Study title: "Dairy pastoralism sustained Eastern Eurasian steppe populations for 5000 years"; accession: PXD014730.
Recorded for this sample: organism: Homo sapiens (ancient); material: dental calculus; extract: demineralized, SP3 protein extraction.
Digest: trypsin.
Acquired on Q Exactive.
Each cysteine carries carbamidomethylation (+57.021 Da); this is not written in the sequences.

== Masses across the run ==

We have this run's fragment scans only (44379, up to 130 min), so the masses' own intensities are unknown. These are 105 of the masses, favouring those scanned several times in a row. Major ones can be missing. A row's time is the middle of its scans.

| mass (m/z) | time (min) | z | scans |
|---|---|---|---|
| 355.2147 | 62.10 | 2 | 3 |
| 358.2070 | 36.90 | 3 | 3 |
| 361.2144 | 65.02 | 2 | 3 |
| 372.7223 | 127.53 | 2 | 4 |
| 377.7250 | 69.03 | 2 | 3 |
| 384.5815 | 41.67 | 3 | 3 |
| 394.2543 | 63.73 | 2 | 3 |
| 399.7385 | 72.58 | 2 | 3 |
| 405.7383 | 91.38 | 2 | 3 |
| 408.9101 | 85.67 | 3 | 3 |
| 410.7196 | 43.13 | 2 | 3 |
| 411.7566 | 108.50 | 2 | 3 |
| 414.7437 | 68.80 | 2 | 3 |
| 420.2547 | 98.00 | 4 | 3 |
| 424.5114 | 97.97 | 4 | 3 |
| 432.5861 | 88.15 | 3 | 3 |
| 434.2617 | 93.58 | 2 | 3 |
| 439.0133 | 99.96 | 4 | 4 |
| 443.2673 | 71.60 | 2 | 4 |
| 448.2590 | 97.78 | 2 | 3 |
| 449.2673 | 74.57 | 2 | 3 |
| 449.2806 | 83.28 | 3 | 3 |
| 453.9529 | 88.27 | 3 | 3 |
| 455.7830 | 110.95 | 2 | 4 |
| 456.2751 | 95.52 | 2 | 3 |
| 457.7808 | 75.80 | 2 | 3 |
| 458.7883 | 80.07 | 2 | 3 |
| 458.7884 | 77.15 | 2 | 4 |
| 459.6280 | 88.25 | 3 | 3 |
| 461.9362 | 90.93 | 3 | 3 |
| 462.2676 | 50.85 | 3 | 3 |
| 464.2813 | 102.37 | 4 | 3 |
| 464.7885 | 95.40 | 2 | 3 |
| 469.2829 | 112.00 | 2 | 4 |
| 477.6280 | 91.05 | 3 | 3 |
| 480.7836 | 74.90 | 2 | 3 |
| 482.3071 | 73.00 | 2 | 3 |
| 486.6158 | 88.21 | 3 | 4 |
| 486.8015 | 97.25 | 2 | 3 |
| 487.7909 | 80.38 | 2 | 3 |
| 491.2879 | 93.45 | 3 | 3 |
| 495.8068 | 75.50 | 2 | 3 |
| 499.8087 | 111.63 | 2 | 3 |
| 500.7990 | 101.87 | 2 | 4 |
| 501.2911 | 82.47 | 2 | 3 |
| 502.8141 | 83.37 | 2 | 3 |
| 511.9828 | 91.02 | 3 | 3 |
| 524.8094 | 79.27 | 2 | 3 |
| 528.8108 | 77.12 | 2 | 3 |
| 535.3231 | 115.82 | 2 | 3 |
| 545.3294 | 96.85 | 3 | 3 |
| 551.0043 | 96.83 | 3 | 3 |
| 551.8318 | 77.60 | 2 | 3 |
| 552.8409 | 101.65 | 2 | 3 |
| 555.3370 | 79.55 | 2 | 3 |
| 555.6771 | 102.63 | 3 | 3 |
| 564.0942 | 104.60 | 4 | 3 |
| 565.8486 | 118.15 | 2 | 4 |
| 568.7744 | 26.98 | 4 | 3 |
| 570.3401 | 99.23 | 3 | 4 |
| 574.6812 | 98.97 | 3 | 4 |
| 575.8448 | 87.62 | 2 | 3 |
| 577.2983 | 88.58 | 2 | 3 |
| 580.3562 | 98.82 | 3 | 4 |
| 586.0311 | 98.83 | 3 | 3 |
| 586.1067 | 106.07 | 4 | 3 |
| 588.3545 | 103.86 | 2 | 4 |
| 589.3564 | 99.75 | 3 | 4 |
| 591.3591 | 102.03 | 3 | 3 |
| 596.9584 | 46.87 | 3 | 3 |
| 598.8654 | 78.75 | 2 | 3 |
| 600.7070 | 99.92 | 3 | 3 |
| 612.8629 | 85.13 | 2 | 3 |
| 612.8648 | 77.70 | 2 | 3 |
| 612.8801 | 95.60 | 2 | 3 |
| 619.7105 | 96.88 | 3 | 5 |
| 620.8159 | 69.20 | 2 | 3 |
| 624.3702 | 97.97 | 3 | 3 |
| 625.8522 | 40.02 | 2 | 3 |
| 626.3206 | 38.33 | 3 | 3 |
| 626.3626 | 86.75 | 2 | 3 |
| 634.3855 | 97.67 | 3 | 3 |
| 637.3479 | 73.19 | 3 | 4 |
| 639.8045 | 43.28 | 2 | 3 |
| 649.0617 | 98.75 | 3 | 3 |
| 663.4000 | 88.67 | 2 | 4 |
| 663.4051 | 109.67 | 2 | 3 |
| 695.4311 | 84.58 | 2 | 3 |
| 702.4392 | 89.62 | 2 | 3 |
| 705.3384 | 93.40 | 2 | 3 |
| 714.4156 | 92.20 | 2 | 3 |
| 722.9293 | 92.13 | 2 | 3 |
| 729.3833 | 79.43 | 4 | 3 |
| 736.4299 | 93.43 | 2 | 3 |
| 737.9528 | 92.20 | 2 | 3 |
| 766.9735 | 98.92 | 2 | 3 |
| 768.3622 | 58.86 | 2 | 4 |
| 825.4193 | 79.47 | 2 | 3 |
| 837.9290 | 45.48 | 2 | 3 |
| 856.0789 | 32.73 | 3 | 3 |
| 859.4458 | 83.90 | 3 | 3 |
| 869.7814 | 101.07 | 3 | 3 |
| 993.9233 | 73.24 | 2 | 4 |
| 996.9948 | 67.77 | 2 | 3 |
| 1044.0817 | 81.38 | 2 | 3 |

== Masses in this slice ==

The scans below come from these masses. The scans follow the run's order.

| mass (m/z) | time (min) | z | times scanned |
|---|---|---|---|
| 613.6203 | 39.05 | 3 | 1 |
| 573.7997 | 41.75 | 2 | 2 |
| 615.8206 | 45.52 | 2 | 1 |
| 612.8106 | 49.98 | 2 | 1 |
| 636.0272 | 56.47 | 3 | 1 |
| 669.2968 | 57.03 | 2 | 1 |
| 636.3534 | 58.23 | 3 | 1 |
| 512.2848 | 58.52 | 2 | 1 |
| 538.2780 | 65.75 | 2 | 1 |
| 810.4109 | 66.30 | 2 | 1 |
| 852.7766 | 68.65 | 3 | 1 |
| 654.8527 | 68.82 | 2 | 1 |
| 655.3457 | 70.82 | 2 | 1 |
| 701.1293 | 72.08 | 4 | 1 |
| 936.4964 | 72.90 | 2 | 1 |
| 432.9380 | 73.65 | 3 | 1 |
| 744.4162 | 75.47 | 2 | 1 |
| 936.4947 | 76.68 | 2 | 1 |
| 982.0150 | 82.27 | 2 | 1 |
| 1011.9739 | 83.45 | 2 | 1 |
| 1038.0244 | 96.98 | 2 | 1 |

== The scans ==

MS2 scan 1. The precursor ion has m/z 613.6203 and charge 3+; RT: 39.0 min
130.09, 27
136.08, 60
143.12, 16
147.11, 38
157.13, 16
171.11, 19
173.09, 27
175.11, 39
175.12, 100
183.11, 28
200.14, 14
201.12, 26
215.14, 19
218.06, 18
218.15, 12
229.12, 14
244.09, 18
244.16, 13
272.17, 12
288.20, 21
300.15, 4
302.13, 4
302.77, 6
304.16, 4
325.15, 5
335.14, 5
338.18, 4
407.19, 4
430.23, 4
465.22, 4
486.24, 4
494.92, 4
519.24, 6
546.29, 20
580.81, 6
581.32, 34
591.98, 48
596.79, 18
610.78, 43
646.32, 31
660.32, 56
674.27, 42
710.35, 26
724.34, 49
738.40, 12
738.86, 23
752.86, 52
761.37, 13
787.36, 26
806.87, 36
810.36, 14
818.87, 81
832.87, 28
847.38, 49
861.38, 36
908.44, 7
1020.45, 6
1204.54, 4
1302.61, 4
Explained peaks: 136.08 = Y immonium, 175.11 = y2, 335.14 = y3, 465.22 = b7^2, 610.78 = b9^2, 660.32 = b10^2, 674.27 = b5, 724.34 = b11^2, 752.86 = b12^2, 832.87 = b13^2, 861.38 = b14^2, 1302.61 = b10-NH3
Likeliest peptide: CQNRDVRQYVQGCGV
Certainty: 95%
Other candidates: nothing close

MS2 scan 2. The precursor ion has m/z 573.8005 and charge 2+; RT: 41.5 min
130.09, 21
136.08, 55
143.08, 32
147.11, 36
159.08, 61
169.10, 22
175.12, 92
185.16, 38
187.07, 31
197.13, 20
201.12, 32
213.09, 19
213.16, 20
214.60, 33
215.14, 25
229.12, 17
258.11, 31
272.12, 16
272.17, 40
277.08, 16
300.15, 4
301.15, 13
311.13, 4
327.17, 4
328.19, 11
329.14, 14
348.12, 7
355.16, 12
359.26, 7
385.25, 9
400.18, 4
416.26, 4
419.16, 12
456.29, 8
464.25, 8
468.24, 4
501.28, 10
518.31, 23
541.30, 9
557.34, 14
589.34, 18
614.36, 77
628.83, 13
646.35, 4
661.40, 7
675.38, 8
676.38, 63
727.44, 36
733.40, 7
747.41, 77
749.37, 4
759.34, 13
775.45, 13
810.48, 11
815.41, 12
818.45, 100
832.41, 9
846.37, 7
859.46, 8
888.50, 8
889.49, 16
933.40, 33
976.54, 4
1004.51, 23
Explained peaks: 143.08 = b2, 175.12 = y1, 272.12 = b3, 272.17 = y2, 348.12 = internal AEM[Oxidation], 355.16 = b4-CH4SO, 385.25 = y3, 419.16 = b4, 456.29 = y4, 468.24 = b5-CH4SO, 541.30 = prec-CH4SO^2, 557.34 = y5, 614.36 = y6, 727.44 = y7, 810.48 = y8-CH4SO
Likeliest peptide: AAEM[Oxidation]IGTAIPR picked at isotope +1
Certainty: 90%
Other candidates: nothing close

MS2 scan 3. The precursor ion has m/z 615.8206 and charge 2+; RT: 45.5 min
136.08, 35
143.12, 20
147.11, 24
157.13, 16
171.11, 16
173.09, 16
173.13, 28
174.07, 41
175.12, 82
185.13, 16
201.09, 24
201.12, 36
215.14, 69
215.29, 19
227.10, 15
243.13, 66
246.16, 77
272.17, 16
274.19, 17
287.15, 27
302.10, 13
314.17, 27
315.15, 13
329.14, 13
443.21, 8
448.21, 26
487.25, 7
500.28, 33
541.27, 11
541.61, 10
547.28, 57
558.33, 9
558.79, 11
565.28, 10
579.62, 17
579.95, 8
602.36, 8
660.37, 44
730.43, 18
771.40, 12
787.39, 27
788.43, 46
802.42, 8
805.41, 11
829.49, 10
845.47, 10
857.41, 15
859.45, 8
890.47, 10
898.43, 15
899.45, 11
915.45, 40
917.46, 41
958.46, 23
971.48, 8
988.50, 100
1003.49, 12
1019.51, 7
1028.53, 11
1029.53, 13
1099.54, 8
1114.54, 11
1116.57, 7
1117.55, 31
Explained peaks: 173.09 = internal EA-CO, 175.12 = y1, 201.09 = internal EA, 215.14 = a2, 243.13 = b2, 246.16 = y2, 314.17 = b3, 329.14 = internal AEQ, 443.21 = b4, 448.21 = y4, 547.28 = y5, 660.37 = y6, 771.40 = y7-NH3, 788.43 = y7, 899.45 = y8-H2O, 917.46 = y8, 971.48 = y9-NH3, 988.50 = y9, 1099.54 = y10-H2O, 1117.55 = y10
Likeliest peptide: IEAEQIVSDAR
Certainty: 99%
Other candidates: nothing close

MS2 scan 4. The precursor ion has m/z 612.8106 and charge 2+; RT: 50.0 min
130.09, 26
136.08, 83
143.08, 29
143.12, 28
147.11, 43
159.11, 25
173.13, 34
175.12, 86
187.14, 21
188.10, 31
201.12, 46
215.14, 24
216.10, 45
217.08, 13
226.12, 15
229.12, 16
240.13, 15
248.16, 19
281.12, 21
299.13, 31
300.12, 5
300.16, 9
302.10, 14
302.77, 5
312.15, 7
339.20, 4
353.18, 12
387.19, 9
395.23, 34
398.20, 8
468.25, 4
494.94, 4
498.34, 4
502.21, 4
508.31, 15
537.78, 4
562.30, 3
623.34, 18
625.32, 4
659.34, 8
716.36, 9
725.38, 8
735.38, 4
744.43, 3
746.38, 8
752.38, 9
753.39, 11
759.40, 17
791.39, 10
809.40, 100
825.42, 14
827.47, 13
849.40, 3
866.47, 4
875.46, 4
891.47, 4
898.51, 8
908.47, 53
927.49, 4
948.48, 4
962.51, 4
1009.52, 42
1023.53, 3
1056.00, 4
Explained peaks: 130.09 = y1-NH3, 147.11 = y1, 173.13 = internal TV-CO, 188.10 = a2, 201.12 = internal TV, 216.10 = b2, 229.12 = internal DI, 248.16 = y2, 299.13 = b3-H2O, 300.12 = b3-NH3, 302.10 = internal GED, 387.19 = internal TVGE, 395.23 = y3, 398.20 = b4-H2O, 508.31 = y4, 623.34 = y5, 752.38 = y6, 791.39 = y7-H2O, 809.40 = y7, 908.47 = y8, 1009.52 = y9
Likeliest peptide: NTTVGEDIFTK
Certainty: 99%
Other candidates: nothing close

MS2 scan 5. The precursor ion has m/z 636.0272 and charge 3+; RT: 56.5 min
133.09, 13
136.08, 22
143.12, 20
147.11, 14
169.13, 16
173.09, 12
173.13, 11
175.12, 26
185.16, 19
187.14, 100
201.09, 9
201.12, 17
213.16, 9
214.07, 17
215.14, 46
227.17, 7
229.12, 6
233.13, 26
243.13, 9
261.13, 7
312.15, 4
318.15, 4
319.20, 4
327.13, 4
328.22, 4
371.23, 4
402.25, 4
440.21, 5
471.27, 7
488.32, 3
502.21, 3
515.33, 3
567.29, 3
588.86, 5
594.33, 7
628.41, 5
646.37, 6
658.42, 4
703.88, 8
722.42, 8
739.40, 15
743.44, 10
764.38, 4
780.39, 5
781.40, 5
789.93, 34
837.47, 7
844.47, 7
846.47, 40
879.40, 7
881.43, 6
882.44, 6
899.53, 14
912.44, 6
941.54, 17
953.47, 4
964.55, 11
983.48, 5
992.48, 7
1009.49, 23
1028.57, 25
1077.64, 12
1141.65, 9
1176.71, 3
Explained peaks: 147.11 = y1, 173.09 = internal TA, 185.16 = internal VL-CO, 187.14 = a2, 213.16 = internal VL, 215.14 = b2, 227.17 = internal LL, 319.20 = y3, 328.22 = b3, 588.86 = y10^2, 594.33 = y5, 646.37 = y11^2, 703.88 = y12^2, 722.42 = y6, 739.40 = y13^2, 789.93 = y14^2, 837.47 = y15-H2O^2, 846.47 = y15^2, 964.55 = y8, 1077.64 = y9, 1176.71 = y10
Likeliest peptide: TLLTADDVLNKKFQATK
Certainty: 99%
Other candidates: nothing close

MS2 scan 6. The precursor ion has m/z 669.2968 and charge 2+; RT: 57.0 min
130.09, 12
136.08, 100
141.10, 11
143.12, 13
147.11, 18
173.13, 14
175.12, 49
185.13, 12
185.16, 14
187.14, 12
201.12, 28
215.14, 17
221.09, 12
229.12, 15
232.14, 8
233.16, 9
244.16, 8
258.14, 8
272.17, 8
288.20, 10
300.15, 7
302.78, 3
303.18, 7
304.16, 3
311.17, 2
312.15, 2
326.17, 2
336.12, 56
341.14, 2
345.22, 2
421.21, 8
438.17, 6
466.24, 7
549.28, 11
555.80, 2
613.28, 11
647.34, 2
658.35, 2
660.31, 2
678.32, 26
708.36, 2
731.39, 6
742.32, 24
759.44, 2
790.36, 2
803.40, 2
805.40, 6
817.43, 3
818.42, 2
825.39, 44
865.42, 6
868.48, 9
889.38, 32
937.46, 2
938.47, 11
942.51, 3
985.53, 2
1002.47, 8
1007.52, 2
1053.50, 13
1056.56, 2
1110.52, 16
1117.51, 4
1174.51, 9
Explained peaks: 136.08 = Y immonium, 175.12 = y1, 201.12 = internal N[Deamidated]L-CO, 221.09 = b2, 229.12 = internal N[Deamidated]L, 303.18 = y2, 336.12 = b3, 466.24 = y3, 549.28 = y4-CH4SO, 613.28 = y4, 678.32 = y5-CH4SO, 742.32 = y5, 825.39 = y6-CH4SO, 889.38 = y6, 938.47 = y7-CH4SO, 1002.47 = y7, 1053.50 = y8-CH4SO, 1110.52 = y9-CH4SO, 1117.51 = y8, 1174.51 = y9
Likeliest peptide: YGN[Deamidated]LFEM[Oxidation]YQR
Certainty: 99%
Other candidates: nothing close

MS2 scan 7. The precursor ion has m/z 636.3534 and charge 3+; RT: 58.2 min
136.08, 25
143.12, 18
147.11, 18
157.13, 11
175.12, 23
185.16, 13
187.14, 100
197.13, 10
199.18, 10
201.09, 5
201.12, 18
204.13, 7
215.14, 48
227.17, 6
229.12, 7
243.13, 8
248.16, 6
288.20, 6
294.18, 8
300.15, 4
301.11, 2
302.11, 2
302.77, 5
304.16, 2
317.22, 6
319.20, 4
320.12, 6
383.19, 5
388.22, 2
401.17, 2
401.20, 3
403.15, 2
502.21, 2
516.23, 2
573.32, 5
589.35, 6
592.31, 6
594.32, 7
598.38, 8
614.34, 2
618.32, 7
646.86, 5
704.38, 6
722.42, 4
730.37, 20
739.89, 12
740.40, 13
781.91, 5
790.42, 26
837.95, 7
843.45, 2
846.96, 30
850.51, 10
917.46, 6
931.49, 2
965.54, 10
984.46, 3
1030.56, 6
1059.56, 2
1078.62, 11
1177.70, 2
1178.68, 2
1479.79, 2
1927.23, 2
Relative to scan 5, the neutral mass is about 0.98 Da heavier. Recurring here: that scan's b2, y1, y3, y5 and y6. Moved by the same mass, divided by the ion's charge: scan 5's y8 to 965.54, y9 to 1078.62, y10 to 1177.70, y10^2 to 589.35, y11^2 to 646.86.
Explained peaks: 147.11 = y1, 187.14 = a2, 197.13 = b2-H2O, 199.18 = internal LL-CO, 201.12 = internal LN[Deamidated]-CO, 215.14 = b2, 227.17 = internal LL, 229.12 = internal LN[Deamidated], 248.16 = y2, 319.20 = y3, 401.17 = internal ADDV, 401.20 = internal LTAD, 403.15 = internal TADD, 589.35 = y10^2, 594.32 = y5, 646.86 = y11^2, 704.38 = y12^2, 722.42 = y6, 730.37 = b7, 739.89 = y13^2, 740.40 = y13^2 M+1, 790.42 = y14^2, 837.95 = y15-H2O^2, 846.96 = y15^2, 850.51 = y7, 965.54 = y8, 1078.62 = y9, 1177.70 = y10
Likeliest peptide: TLLTADDVLN[Deamidated]KKFQATK
Certainty: 99%
Other candidates: nothing close

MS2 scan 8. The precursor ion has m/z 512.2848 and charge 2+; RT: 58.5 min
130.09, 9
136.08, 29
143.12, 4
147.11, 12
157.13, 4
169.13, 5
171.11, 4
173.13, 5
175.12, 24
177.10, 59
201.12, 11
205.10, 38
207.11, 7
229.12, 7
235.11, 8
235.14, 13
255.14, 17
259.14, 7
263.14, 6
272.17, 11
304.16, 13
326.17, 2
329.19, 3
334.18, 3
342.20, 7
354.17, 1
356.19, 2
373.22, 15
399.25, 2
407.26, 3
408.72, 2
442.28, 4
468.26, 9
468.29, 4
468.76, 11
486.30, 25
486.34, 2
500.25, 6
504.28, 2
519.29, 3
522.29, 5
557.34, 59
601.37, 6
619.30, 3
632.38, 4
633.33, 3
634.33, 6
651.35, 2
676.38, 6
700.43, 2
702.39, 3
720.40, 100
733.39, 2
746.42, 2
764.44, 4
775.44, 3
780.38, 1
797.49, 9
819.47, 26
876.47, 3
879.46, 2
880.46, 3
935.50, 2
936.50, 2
Explained peaks: 136.08 = Y immonium, 175.12 = y1, 177.10 = a2, 205.10 = b2, 207.11 = internal YA-CO, 235.11 = internal YA, 235.14 = y4-NH3^2, 255.14 = y2-NH3, 263.14 = internal VY, 272.17 = y2, 304.16 = b3, 334.18 = internal VYA, 356.19 = y3-NH3, 373.22 = y3, 468.29 = y4-H2O, 486.30 = y4, 557.34 = y5, 651.35 = b6, 702.39 = y6-H2O, 720.40 = y6, 819.47 = y7
Likeliest peptide: GFVYALTPR
Certainty: 99%
Other candidates: nothing close

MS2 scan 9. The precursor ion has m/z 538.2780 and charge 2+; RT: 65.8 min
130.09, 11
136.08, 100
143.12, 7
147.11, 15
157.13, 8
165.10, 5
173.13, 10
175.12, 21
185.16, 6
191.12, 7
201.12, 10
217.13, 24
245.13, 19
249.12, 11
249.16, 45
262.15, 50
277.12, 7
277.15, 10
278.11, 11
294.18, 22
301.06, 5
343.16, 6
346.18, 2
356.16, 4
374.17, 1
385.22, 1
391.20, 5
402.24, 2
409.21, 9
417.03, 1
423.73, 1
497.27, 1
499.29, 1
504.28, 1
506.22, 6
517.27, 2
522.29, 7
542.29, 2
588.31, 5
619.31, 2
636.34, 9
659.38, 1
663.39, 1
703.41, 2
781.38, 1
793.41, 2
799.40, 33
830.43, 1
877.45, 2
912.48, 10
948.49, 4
Explained peaks: 130.09 = y1-NH3, 136.08 = Y immonium, 147.11 = y1, 249.16 = a2, 277.15 = b2, 278.11 = internal YN, 294.18 = y2, 343.16 = internal NLD, 391.20 = y3-H2O, 409.21 = y3, 504.28 = y4-H2O, 506.22 = internal YNLD, 522.29 = y4, 619.31 = y5-NH3, 636.34 = y5, 781.38 = y6-H2O, 799.40 = y6, 912.48 = y7
Likeliest peptide: YLYNLDFK
Certainty: 99%
Other candidates: nothing close

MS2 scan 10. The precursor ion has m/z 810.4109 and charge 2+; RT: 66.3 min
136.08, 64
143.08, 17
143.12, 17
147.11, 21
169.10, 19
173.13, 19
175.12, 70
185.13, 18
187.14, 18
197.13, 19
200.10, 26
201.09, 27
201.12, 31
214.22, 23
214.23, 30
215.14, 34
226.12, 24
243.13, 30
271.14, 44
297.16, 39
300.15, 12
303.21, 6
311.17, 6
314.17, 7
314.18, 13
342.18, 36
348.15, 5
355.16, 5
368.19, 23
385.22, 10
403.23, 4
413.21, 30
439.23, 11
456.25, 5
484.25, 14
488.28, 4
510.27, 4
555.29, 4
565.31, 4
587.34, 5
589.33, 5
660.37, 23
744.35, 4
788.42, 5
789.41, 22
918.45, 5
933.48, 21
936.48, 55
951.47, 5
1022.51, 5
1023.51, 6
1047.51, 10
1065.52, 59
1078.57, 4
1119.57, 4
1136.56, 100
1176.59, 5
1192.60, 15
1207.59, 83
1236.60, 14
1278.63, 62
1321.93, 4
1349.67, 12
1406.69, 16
Explained peaks: 143.08 = b2, 175.12 = y1, 185.13 = internal LA, 187.14 = internal TL-CO, 197.13 = internal TL-H2O, 200.10 = internal AAG, 201.09 = internal AE, 215.14 = internal TL, 271.14 = b4, 314.18 = a5, 342.18 = b5, 348.15 = internal AEF, 385.22 = a6, 413.21 = b6, 456.25 = a7, 484.25 = b7, 488.28 = y4, 555.29 = b8, 589.33 = y5, 660.37 = y6, 789.41 = y7, 936.48 = y8, 1047.51 = y9-H2O, 1065.52 = y9, 1136.56 = y10, 1207.59 = y11, 1278.63 = y12, 1349.67 = y13, 1406.69 = y14
Likeliest peptide: AAAGAAAAEFEATLAER
Certainty: 90%
Other candidates: nothing close

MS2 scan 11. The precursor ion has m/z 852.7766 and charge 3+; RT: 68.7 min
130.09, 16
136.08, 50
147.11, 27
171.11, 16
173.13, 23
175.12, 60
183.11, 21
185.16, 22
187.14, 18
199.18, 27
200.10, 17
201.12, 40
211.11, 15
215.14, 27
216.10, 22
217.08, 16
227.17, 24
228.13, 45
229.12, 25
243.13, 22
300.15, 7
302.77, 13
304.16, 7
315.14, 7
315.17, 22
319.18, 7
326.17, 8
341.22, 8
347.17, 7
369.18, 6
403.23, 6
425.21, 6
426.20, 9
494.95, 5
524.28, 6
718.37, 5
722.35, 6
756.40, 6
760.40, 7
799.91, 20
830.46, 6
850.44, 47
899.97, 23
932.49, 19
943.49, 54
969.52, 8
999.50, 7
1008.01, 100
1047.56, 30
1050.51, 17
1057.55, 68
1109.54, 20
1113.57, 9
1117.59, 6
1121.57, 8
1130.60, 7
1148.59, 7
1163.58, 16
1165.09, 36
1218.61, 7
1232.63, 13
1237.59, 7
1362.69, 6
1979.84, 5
Explained peaks: 136.08 = Y immonium, 171.11 = internal AV, 173.13 = internal VT-CO, 175.12 = y1, 183.11 = internal VT-H2O, 187.14 = internal IT-CO, 201.12 = internal VT, 211.11 = b2-NH3, 215.14 = internal IT, 216.10 = internal SQ, 217.08 = internal ES, 228.13 = b2, 229.12 = internal VE, 315.17 = b3, 425.21 = b4-H2O, 426.20 = b4-NH3, 524.28 = b5-H2O, 756.40 = y14^2, 799.91 = y15^2, 850.44 = y16^2, 899.97 = y17^2, 943.49 = y18^2, 999.50 = y19-NH3^2, 1008.01 = y19^2, 1057.55 = y20^2, 1121.57 = y21^2, 1165.09 = y22^2, 1218.61 = y12-NH3
Likeliest peptide: LNSQVESVTSYITTYRGAVGPSAR
Certainty: 90%
Other candidates: nothing close

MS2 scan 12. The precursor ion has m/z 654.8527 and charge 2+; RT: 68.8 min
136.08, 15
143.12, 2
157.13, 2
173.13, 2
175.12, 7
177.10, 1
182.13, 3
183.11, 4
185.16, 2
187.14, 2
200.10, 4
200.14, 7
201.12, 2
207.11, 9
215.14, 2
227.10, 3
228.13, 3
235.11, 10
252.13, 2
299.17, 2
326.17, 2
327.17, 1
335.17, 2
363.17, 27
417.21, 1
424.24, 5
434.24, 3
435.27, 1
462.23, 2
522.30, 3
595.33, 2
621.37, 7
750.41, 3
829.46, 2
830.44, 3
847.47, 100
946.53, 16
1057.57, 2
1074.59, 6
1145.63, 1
Explained peaks: 136.08 = Y immonium, 175.12 = y1, 200.10 = internal AQ, 200.14 = internal QV-CO, 207.11 = a2, 227.10 = internal PE, 228.13 = internal QV, 235.11 = b2, 299.17 = internal AQV, 326.17 = internal VPE, 335.17 = a3, 363.17 = b3, 424.24 = y7^2, 434.24 = a4, 435.27 = y3, 462.23 = b4, 522.30 = y4, 621.37 = y5, 750.41 = y6, 829.46 = y7-H2O, 830.44 = y7-NH3, 847.47 = y7, 946.53 = y8, 1057.57 = y9-NH3, 1074.59 = y9, 1145.63 = y10
Likeliest peptide: YAQVPEVSFLR
Certainty: 99%
Other candidates: nothing close

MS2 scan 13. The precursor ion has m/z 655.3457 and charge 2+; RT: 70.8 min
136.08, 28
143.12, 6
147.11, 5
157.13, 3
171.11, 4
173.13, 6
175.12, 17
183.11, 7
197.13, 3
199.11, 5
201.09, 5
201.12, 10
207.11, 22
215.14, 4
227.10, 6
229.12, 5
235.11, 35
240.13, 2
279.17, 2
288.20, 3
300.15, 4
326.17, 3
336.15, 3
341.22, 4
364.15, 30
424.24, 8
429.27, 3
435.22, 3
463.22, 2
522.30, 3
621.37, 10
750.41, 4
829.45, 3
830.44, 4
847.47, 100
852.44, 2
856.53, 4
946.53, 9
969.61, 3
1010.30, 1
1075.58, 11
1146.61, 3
Against scan 12, the neutral mass is about 0.99 Da heavier. Shared peaks include that scan's b2, y1, y4, y5, y6, y7, y7^2 and y8. Shifted by that mass: that scan's b3 to 364.15, b4 to 463.22, y9 to 1075.58, y10 to 1146.61.
Explained peaks: 136.08 = Y immonium, 175.12 = y1, 197.13 = internal VP, 199.11 = internal PE-CO, 201.09 = internal AQ[Deamidated], 201.12 = internal Q[Deamidated]V-CO, 207.11 = a2, 227.10 = internal PE, 229.12 = internal Q[Deamidated]V, 235.11 = b2, 288.20 = y2, 300.15 = internal AQ[Deamidated]V, 326.17 = internal Q[Deamidated]VP, 336.15 = a3, 364.15 = b3, 424.24 = y7^2, 435.22 = a4, 463.22 = b4, 522.30 = y4, 621.37 = y5, 750.41 = y6, 829.45 = y7-H2O, 830.44 = y7-NH3, 847.47 = y7, 946.53 = y8, 1075.58 = y9, 1146.61 = y10
Likeliest peptide: YAQ[Deamidated]VPEVSFLR
Certainty: 99%
Other candidates: nothing close

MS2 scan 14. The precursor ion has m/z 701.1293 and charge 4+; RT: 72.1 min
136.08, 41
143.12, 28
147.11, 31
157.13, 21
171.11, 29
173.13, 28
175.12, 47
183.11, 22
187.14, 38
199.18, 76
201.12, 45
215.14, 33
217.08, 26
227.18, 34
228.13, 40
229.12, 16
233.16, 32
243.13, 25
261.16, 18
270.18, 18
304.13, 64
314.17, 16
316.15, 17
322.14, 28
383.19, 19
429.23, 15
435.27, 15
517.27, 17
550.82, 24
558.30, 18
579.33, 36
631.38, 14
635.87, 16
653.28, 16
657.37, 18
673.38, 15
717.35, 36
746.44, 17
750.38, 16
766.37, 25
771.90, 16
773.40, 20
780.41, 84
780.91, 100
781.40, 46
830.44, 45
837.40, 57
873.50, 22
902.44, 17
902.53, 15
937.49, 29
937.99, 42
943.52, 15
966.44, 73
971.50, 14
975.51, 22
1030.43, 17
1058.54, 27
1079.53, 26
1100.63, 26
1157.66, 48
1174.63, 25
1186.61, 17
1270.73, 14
Explained peaks: 147.11 = y1, 201.12 = y2-NH3, 228.13 = b3, 550.82 = y11^2, 579.33 = y12^2, 635.87 = y13^2, 746.44 = y7, 781.40 = b8, 902.53 = y9, 1100.63 = y11, 1157.66 = y12, 1270.73 = y13
Likeliest peptide: AGVADPNRPTGSFLFLGPTGVGKTELAK picked at isotope +1
Certainty: 50%
Other candidates: AGVADPN[Deamidated]RPTGSFLFLGPTGVGKTELAK 25%; anything else 25%
The 1 Da shift has two readings: isotope or deamidation.

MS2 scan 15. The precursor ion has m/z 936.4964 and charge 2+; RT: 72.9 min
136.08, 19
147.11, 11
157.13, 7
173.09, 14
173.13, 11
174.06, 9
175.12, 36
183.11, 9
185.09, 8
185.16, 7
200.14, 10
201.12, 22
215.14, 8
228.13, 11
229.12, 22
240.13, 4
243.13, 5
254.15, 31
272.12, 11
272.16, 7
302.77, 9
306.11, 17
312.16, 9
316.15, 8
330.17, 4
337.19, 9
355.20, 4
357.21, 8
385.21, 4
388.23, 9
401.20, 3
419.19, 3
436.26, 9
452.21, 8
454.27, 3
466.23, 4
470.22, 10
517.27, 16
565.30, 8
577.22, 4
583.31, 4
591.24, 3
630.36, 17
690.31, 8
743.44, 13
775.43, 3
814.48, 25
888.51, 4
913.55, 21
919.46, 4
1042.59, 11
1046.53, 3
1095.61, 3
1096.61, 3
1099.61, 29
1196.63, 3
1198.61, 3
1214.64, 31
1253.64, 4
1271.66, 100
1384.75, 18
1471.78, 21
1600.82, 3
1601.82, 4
Explained peaks: 173.09 = b2, 173.13 = internal TV-CO, 175.12 = y1, 183.11 = internal TV-H2O, 201.12 = internal TV, 215.14 = internal LE-CO, 229.12 = internal VE, 243.13 = internal LE, 254.15 = b3-H2O, 272.16 = b3, 312.16 = internal TVE-H2O, 316.15 = internal VES, 330.17 = internal TVE, 388.23 = y3, 401.20 = b4, 470.22 = b5-H2O, 517.27 = y4, 583.31 = b6-H2O, 630.36 = y5, 743.44 = y6, 814.48 = y7, 913.55 = y8, 1042.59 = y9, 1099.61 = y10, 1196.63 = y11-H2O, 1214.64 = y11, 1253.64 = y12-H2O, 1271.66 = y12, 1384.75 = y13, 1471.78 = y14, 1600.82 = y15, 1601.82 = y15 M+1
Likeliest peptide: ATVESLGN[Deamidated]GEVALLENVR
Certainty: 99%
Other candidates: nothing close

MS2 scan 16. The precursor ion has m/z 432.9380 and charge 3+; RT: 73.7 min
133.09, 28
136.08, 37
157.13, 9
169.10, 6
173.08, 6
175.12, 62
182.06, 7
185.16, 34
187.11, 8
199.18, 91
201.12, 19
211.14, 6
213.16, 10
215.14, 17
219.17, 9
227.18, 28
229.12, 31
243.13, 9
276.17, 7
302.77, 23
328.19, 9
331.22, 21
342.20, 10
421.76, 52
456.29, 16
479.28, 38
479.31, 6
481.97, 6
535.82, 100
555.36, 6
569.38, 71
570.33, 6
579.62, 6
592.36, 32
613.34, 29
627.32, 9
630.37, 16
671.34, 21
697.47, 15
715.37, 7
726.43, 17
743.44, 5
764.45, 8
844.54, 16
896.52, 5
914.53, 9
Explained peaks: 175.12 = y1, 199.18 = a2, 201.12 = internal LD-CO, 215.14 = internal IE-CO, 227.18 = b2, 229.12 = internal LD, 243.13 = internal IE, 328.19 = internal LDV, 331.22 = y2, 421.76 = y7^2, 479.28 = y8^2, 535.82 = y9^2, 592.36 = y10^2, 613.34 = y5-NH3, 630.37 = y5, 726.43 = y6-NH3
Likeliest peptide: LLLDVIGIERR
Certainty: 99%
Other candidates: nothing close
Probable co-eluting peptide: IVELFKPLIAR (3+, m/z 433.61): 213.16 = b2, 342.20 = b3, 569.38 = y5, 697.47 = y6, 844.54 = y7

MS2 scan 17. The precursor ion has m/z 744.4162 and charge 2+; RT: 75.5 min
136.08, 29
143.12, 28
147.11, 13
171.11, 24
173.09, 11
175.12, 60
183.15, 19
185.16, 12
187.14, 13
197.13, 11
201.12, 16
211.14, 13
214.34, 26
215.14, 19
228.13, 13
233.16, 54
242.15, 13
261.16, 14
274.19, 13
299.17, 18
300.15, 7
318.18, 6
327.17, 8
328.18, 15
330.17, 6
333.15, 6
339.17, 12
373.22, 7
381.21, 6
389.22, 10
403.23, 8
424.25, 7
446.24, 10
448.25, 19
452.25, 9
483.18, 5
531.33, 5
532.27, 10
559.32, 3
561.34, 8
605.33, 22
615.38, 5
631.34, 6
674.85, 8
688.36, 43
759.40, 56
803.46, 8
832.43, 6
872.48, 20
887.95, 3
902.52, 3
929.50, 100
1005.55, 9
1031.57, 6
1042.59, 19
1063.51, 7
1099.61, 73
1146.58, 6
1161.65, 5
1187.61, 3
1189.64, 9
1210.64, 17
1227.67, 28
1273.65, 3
Explained peaks: 143.12 = internal GL-CO, 171.11 = internal GL, 175.12 = y1, 228.13 = internal GLG, 233.16 = a2, 242.15 = internal IQ, 261.16 = b2, 299.17 = internal IQG, 389.22 = b3, 403.23 = y3, 446.24 = b4, 531.33 = a5, 532.27 = y4, 559.32 = b5, 605.33 = y12-H2O^2, 631.34 = y5, 688.36 = y6, 759.40 = y7, 872.48 = y8, 929.50 = y9, 1042.59 = y10, 1099.61 = y11, 1210.64 = y12-NH3, 1227.67 = y12
Likeliest peptide: FIQGLGLAGVEIDR
Certainty: 99%
Other candidates: nothing close

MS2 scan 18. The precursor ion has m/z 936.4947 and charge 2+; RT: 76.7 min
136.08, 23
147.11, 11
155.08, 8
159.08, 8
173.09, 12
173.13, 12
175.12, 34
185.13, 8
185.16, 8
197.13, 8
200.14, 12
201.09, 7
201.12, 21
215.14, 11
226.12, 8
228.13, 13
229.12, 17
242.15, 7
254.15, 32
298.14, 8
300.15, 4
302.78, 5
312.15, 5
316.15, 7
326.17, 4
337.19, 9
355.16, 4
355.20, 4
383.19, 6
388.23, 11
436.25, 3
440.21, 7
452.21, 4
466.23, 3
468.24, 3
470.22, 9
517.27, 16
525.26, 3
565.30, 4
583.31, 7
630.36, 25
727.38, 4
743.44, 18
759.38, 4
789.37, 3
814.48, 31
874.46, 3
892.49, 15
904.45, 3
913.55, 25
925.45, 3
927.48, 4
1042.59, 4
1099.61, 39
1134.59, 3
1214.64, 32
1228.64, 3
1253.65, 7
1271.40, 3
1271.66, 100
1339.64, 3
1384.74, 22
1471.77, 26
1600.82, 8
Same precursor as scan 15, but 4 min later. Recurring here: that scan's y8, y9, y10, y11, y12, y13, y14 and y15.
Explained peaks: 155.08 = b2-H2O, 173.09 = b2, 173.13 = internal TV-CO, 175.12 = y1, 185.13 = internal AL, 201.12 = internal TV, 229.12 = internal VE, 254.15 = b3-H2O, 298.14 = internal VES-H2O, 300.15 = internal EVA, 316.15 = internal VES, 383.19 = b4-H2O, 388.23 = y3, 470.22 = b5-H2O, 517.27 = y4, 583.31 = b6-H2O, 630.36 = y5, 727.38 = y14-H2O^2, 743.44 = y6, 814.48 = y7, 913.55 = y8, 927.48 = prec-H2O^2, 1042.59 = y9, 1099.61 = y10, 1214.64 = y11, 1253.65 = y12-H2O, 1271.66 = y12, 1384.74 = y13, 1471.77 = y14, 1600.82 = y15
Likeliest peptide: ATVESLGN[Deamidated]GEVALLENVR
Certainty: 99%
Other candidates: nothing close

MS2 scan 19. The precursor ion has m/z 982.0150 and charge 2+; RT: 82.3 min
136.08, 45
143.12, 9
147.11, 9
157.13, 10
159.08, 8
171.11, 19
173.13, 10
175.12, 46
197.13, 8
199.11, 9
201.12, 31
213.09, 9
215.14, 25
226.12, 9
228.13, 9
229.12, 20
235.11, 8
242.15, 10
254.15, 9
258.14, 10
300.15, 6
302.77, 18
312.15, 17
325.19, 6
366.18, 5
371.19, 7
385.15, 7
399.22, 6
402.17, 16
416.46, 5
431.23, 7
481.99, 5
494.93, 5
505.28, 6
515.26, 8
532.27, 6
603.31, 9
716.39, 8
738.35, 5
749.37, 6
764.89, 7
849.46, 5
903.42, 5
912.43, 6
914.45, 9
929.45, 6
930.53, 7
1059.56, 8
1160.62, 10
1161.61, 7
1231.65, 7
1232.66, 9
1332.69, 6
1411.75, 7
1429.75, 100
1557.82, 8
Explained peaks: 143.12 = a2, 171.11 = b2, 175.12 = y1, 226.12 = internal GAP, 258.14 = b3, 371.19 = internal PTAT, 515.26 = b6-H2O, 532.27 = y4, 603.31 = y5, 716.39 = y6, 930.53 = y8, 1059.56 = y9, 1160.62 = y10, 1231.65 = y11, 1232.66 = y11 M+1, 1332.69 = y12, 1411.75 = y13-H2O, 1429.75 = y13, 1557.82 = y15
Likeliest peptide: GLSFGAPTATETLLAEEVR picked at isotope +1
Certainty: 99%
Other candidates: nothing close

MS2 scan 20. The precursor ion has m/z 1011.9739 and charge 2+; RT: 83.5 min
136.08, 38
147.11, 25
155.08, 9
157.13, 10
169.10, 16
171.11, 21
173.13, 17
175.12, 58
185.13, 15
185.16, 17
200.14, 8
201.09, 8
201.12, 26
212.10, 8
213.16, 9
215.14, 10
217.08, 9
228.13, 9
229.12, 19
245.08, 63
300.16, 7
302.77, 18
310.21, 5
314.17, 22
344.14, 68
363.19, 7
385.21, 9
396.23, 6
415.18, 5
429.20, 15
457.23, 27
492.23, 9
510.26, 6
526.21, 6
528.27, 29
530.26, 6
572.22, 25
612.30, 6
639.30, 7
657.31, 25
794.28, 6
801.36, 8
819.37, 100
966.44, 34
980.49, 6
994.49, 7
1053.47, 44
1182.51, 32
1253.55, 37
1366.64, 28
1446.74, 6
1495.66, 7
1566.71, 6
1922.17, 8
Explained peaks: 147.11 = y1, 157.13 = internal LA-CO, 185.13 = internal LA, 185.16 = internal VL-CO, 201.09 = internal AE, 201.12 = internal EV-CO, 213.16 = internal VL, 217.08 = a2, 229.12 = internal EV, 245.08 = b2, 314.17 = internal LAE, 344.14 = b3, 363.19 = y3, 385.21 = internal AELA, 457.23 = b4, 492.23 = y4, 510.26 = b5-H2O, 528.27 = b5, 572.22 = internal PTEED, 639.30 = b6-H2O, 657.31 = b6, 801.36 = y7-H2O, 819.37 = y7, 966.44 = y8, 1053.47 = y9, 1182.51 = y10, 1253.55 = y11, 1366.64 = y12, 1566.71 = y14
Likeliest peptide: DEVLAELAESFPTEEDTK
Certainty: 99%
Other candidates: nothing close

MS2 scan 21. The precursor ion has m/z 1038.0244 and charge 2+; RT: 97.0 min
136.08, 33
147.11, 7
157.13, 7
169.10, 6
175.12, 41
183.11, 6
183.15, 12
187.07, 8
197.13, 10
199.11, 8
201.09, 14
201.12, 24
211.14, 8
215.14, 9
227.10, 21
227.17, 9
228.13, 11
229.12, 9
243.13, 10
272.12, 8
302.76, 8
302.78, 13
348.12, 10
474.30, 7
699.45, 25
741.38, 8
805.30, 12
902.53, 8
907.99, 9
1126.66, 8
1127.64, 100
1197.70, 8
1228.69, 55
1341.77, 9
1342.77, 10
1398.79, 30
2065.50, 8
Explained peaks: 175.12 = y1, 187.07 = internal EG, 197.13 = internal IT-H2O, 199.11 = internal TP, 201.09 = b2, 215.14 = internal IT, 243.13 = internal IE, 272.12 = b3, 348.12 = internal AEM[Oxidation], 474.30 = y4, 902.53 = y8, 1127.64 = y10, 1228.69 = y11, 1341.77 = y12, 1342.77 = y12 M+1, 1398.79 = y13
Likeliest peptide: AEAEM[Oxidation]EGITPQSVIESVLR
Certainty: 99%
Other candidates: nothing close

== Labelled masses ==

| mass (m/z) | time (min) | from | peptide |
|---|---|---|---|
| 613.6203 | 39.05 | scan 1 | CQNRDVRQYVQGCGV |
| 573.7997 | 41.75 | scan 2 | AAEM[Oxidation]IGTAIPR picked at isotope +1 |
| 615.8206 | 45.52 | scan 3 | IEAEQIVSDAR |
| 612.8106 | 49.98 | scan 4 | NTTVGEDIFTK |
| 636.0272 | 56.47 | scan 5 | TLLTADDVLNKKFQATK |
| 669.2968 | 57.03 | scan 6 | YGN[Deamidated]LFEM[Oxidation]YQR |
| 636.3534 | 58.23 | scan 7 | TLLTADDVLN[Deamidated]KKFQATK |
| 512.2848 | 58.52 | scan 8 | GFVYALTPR |
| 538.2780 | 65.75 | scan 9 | YLYNLDFK |
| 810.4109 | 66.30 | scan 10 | AAAGAAAAEFEATLAER |
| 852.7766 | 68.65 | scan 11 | LNSQVESVTSYITTYRGAVGPSAR |
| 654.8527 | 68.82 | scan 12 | YAQVPEVSFLR |
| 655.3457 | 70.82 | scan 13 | YAQ[Deamidated]VPEVSFLR |
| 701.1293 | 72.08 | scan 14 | AGVADPNRPTGSFLFLGPTGVGKTELAK picked at isotope +1 (only a guess) |
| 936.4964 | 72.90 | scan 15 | ATVESLGN[Deamidated]GEVALLENVR |
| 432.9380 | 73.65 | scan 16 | LLLDVIGIERR |
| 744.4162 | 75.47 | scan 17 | FIQGLGLAGVEIDR |
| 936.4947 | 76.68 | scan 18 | ATVESLGN[Deamidated]GEVALLENVR |
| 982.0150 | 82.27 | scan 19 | GLSFGAPTATETLLAEEVR picked at isotope +1 |
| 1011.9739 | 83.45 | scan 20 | DEVLAELAESFPTEEDTK |
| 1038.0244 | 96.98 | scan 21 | AEAEM[Oxidation]EGITPQSVIESVLR |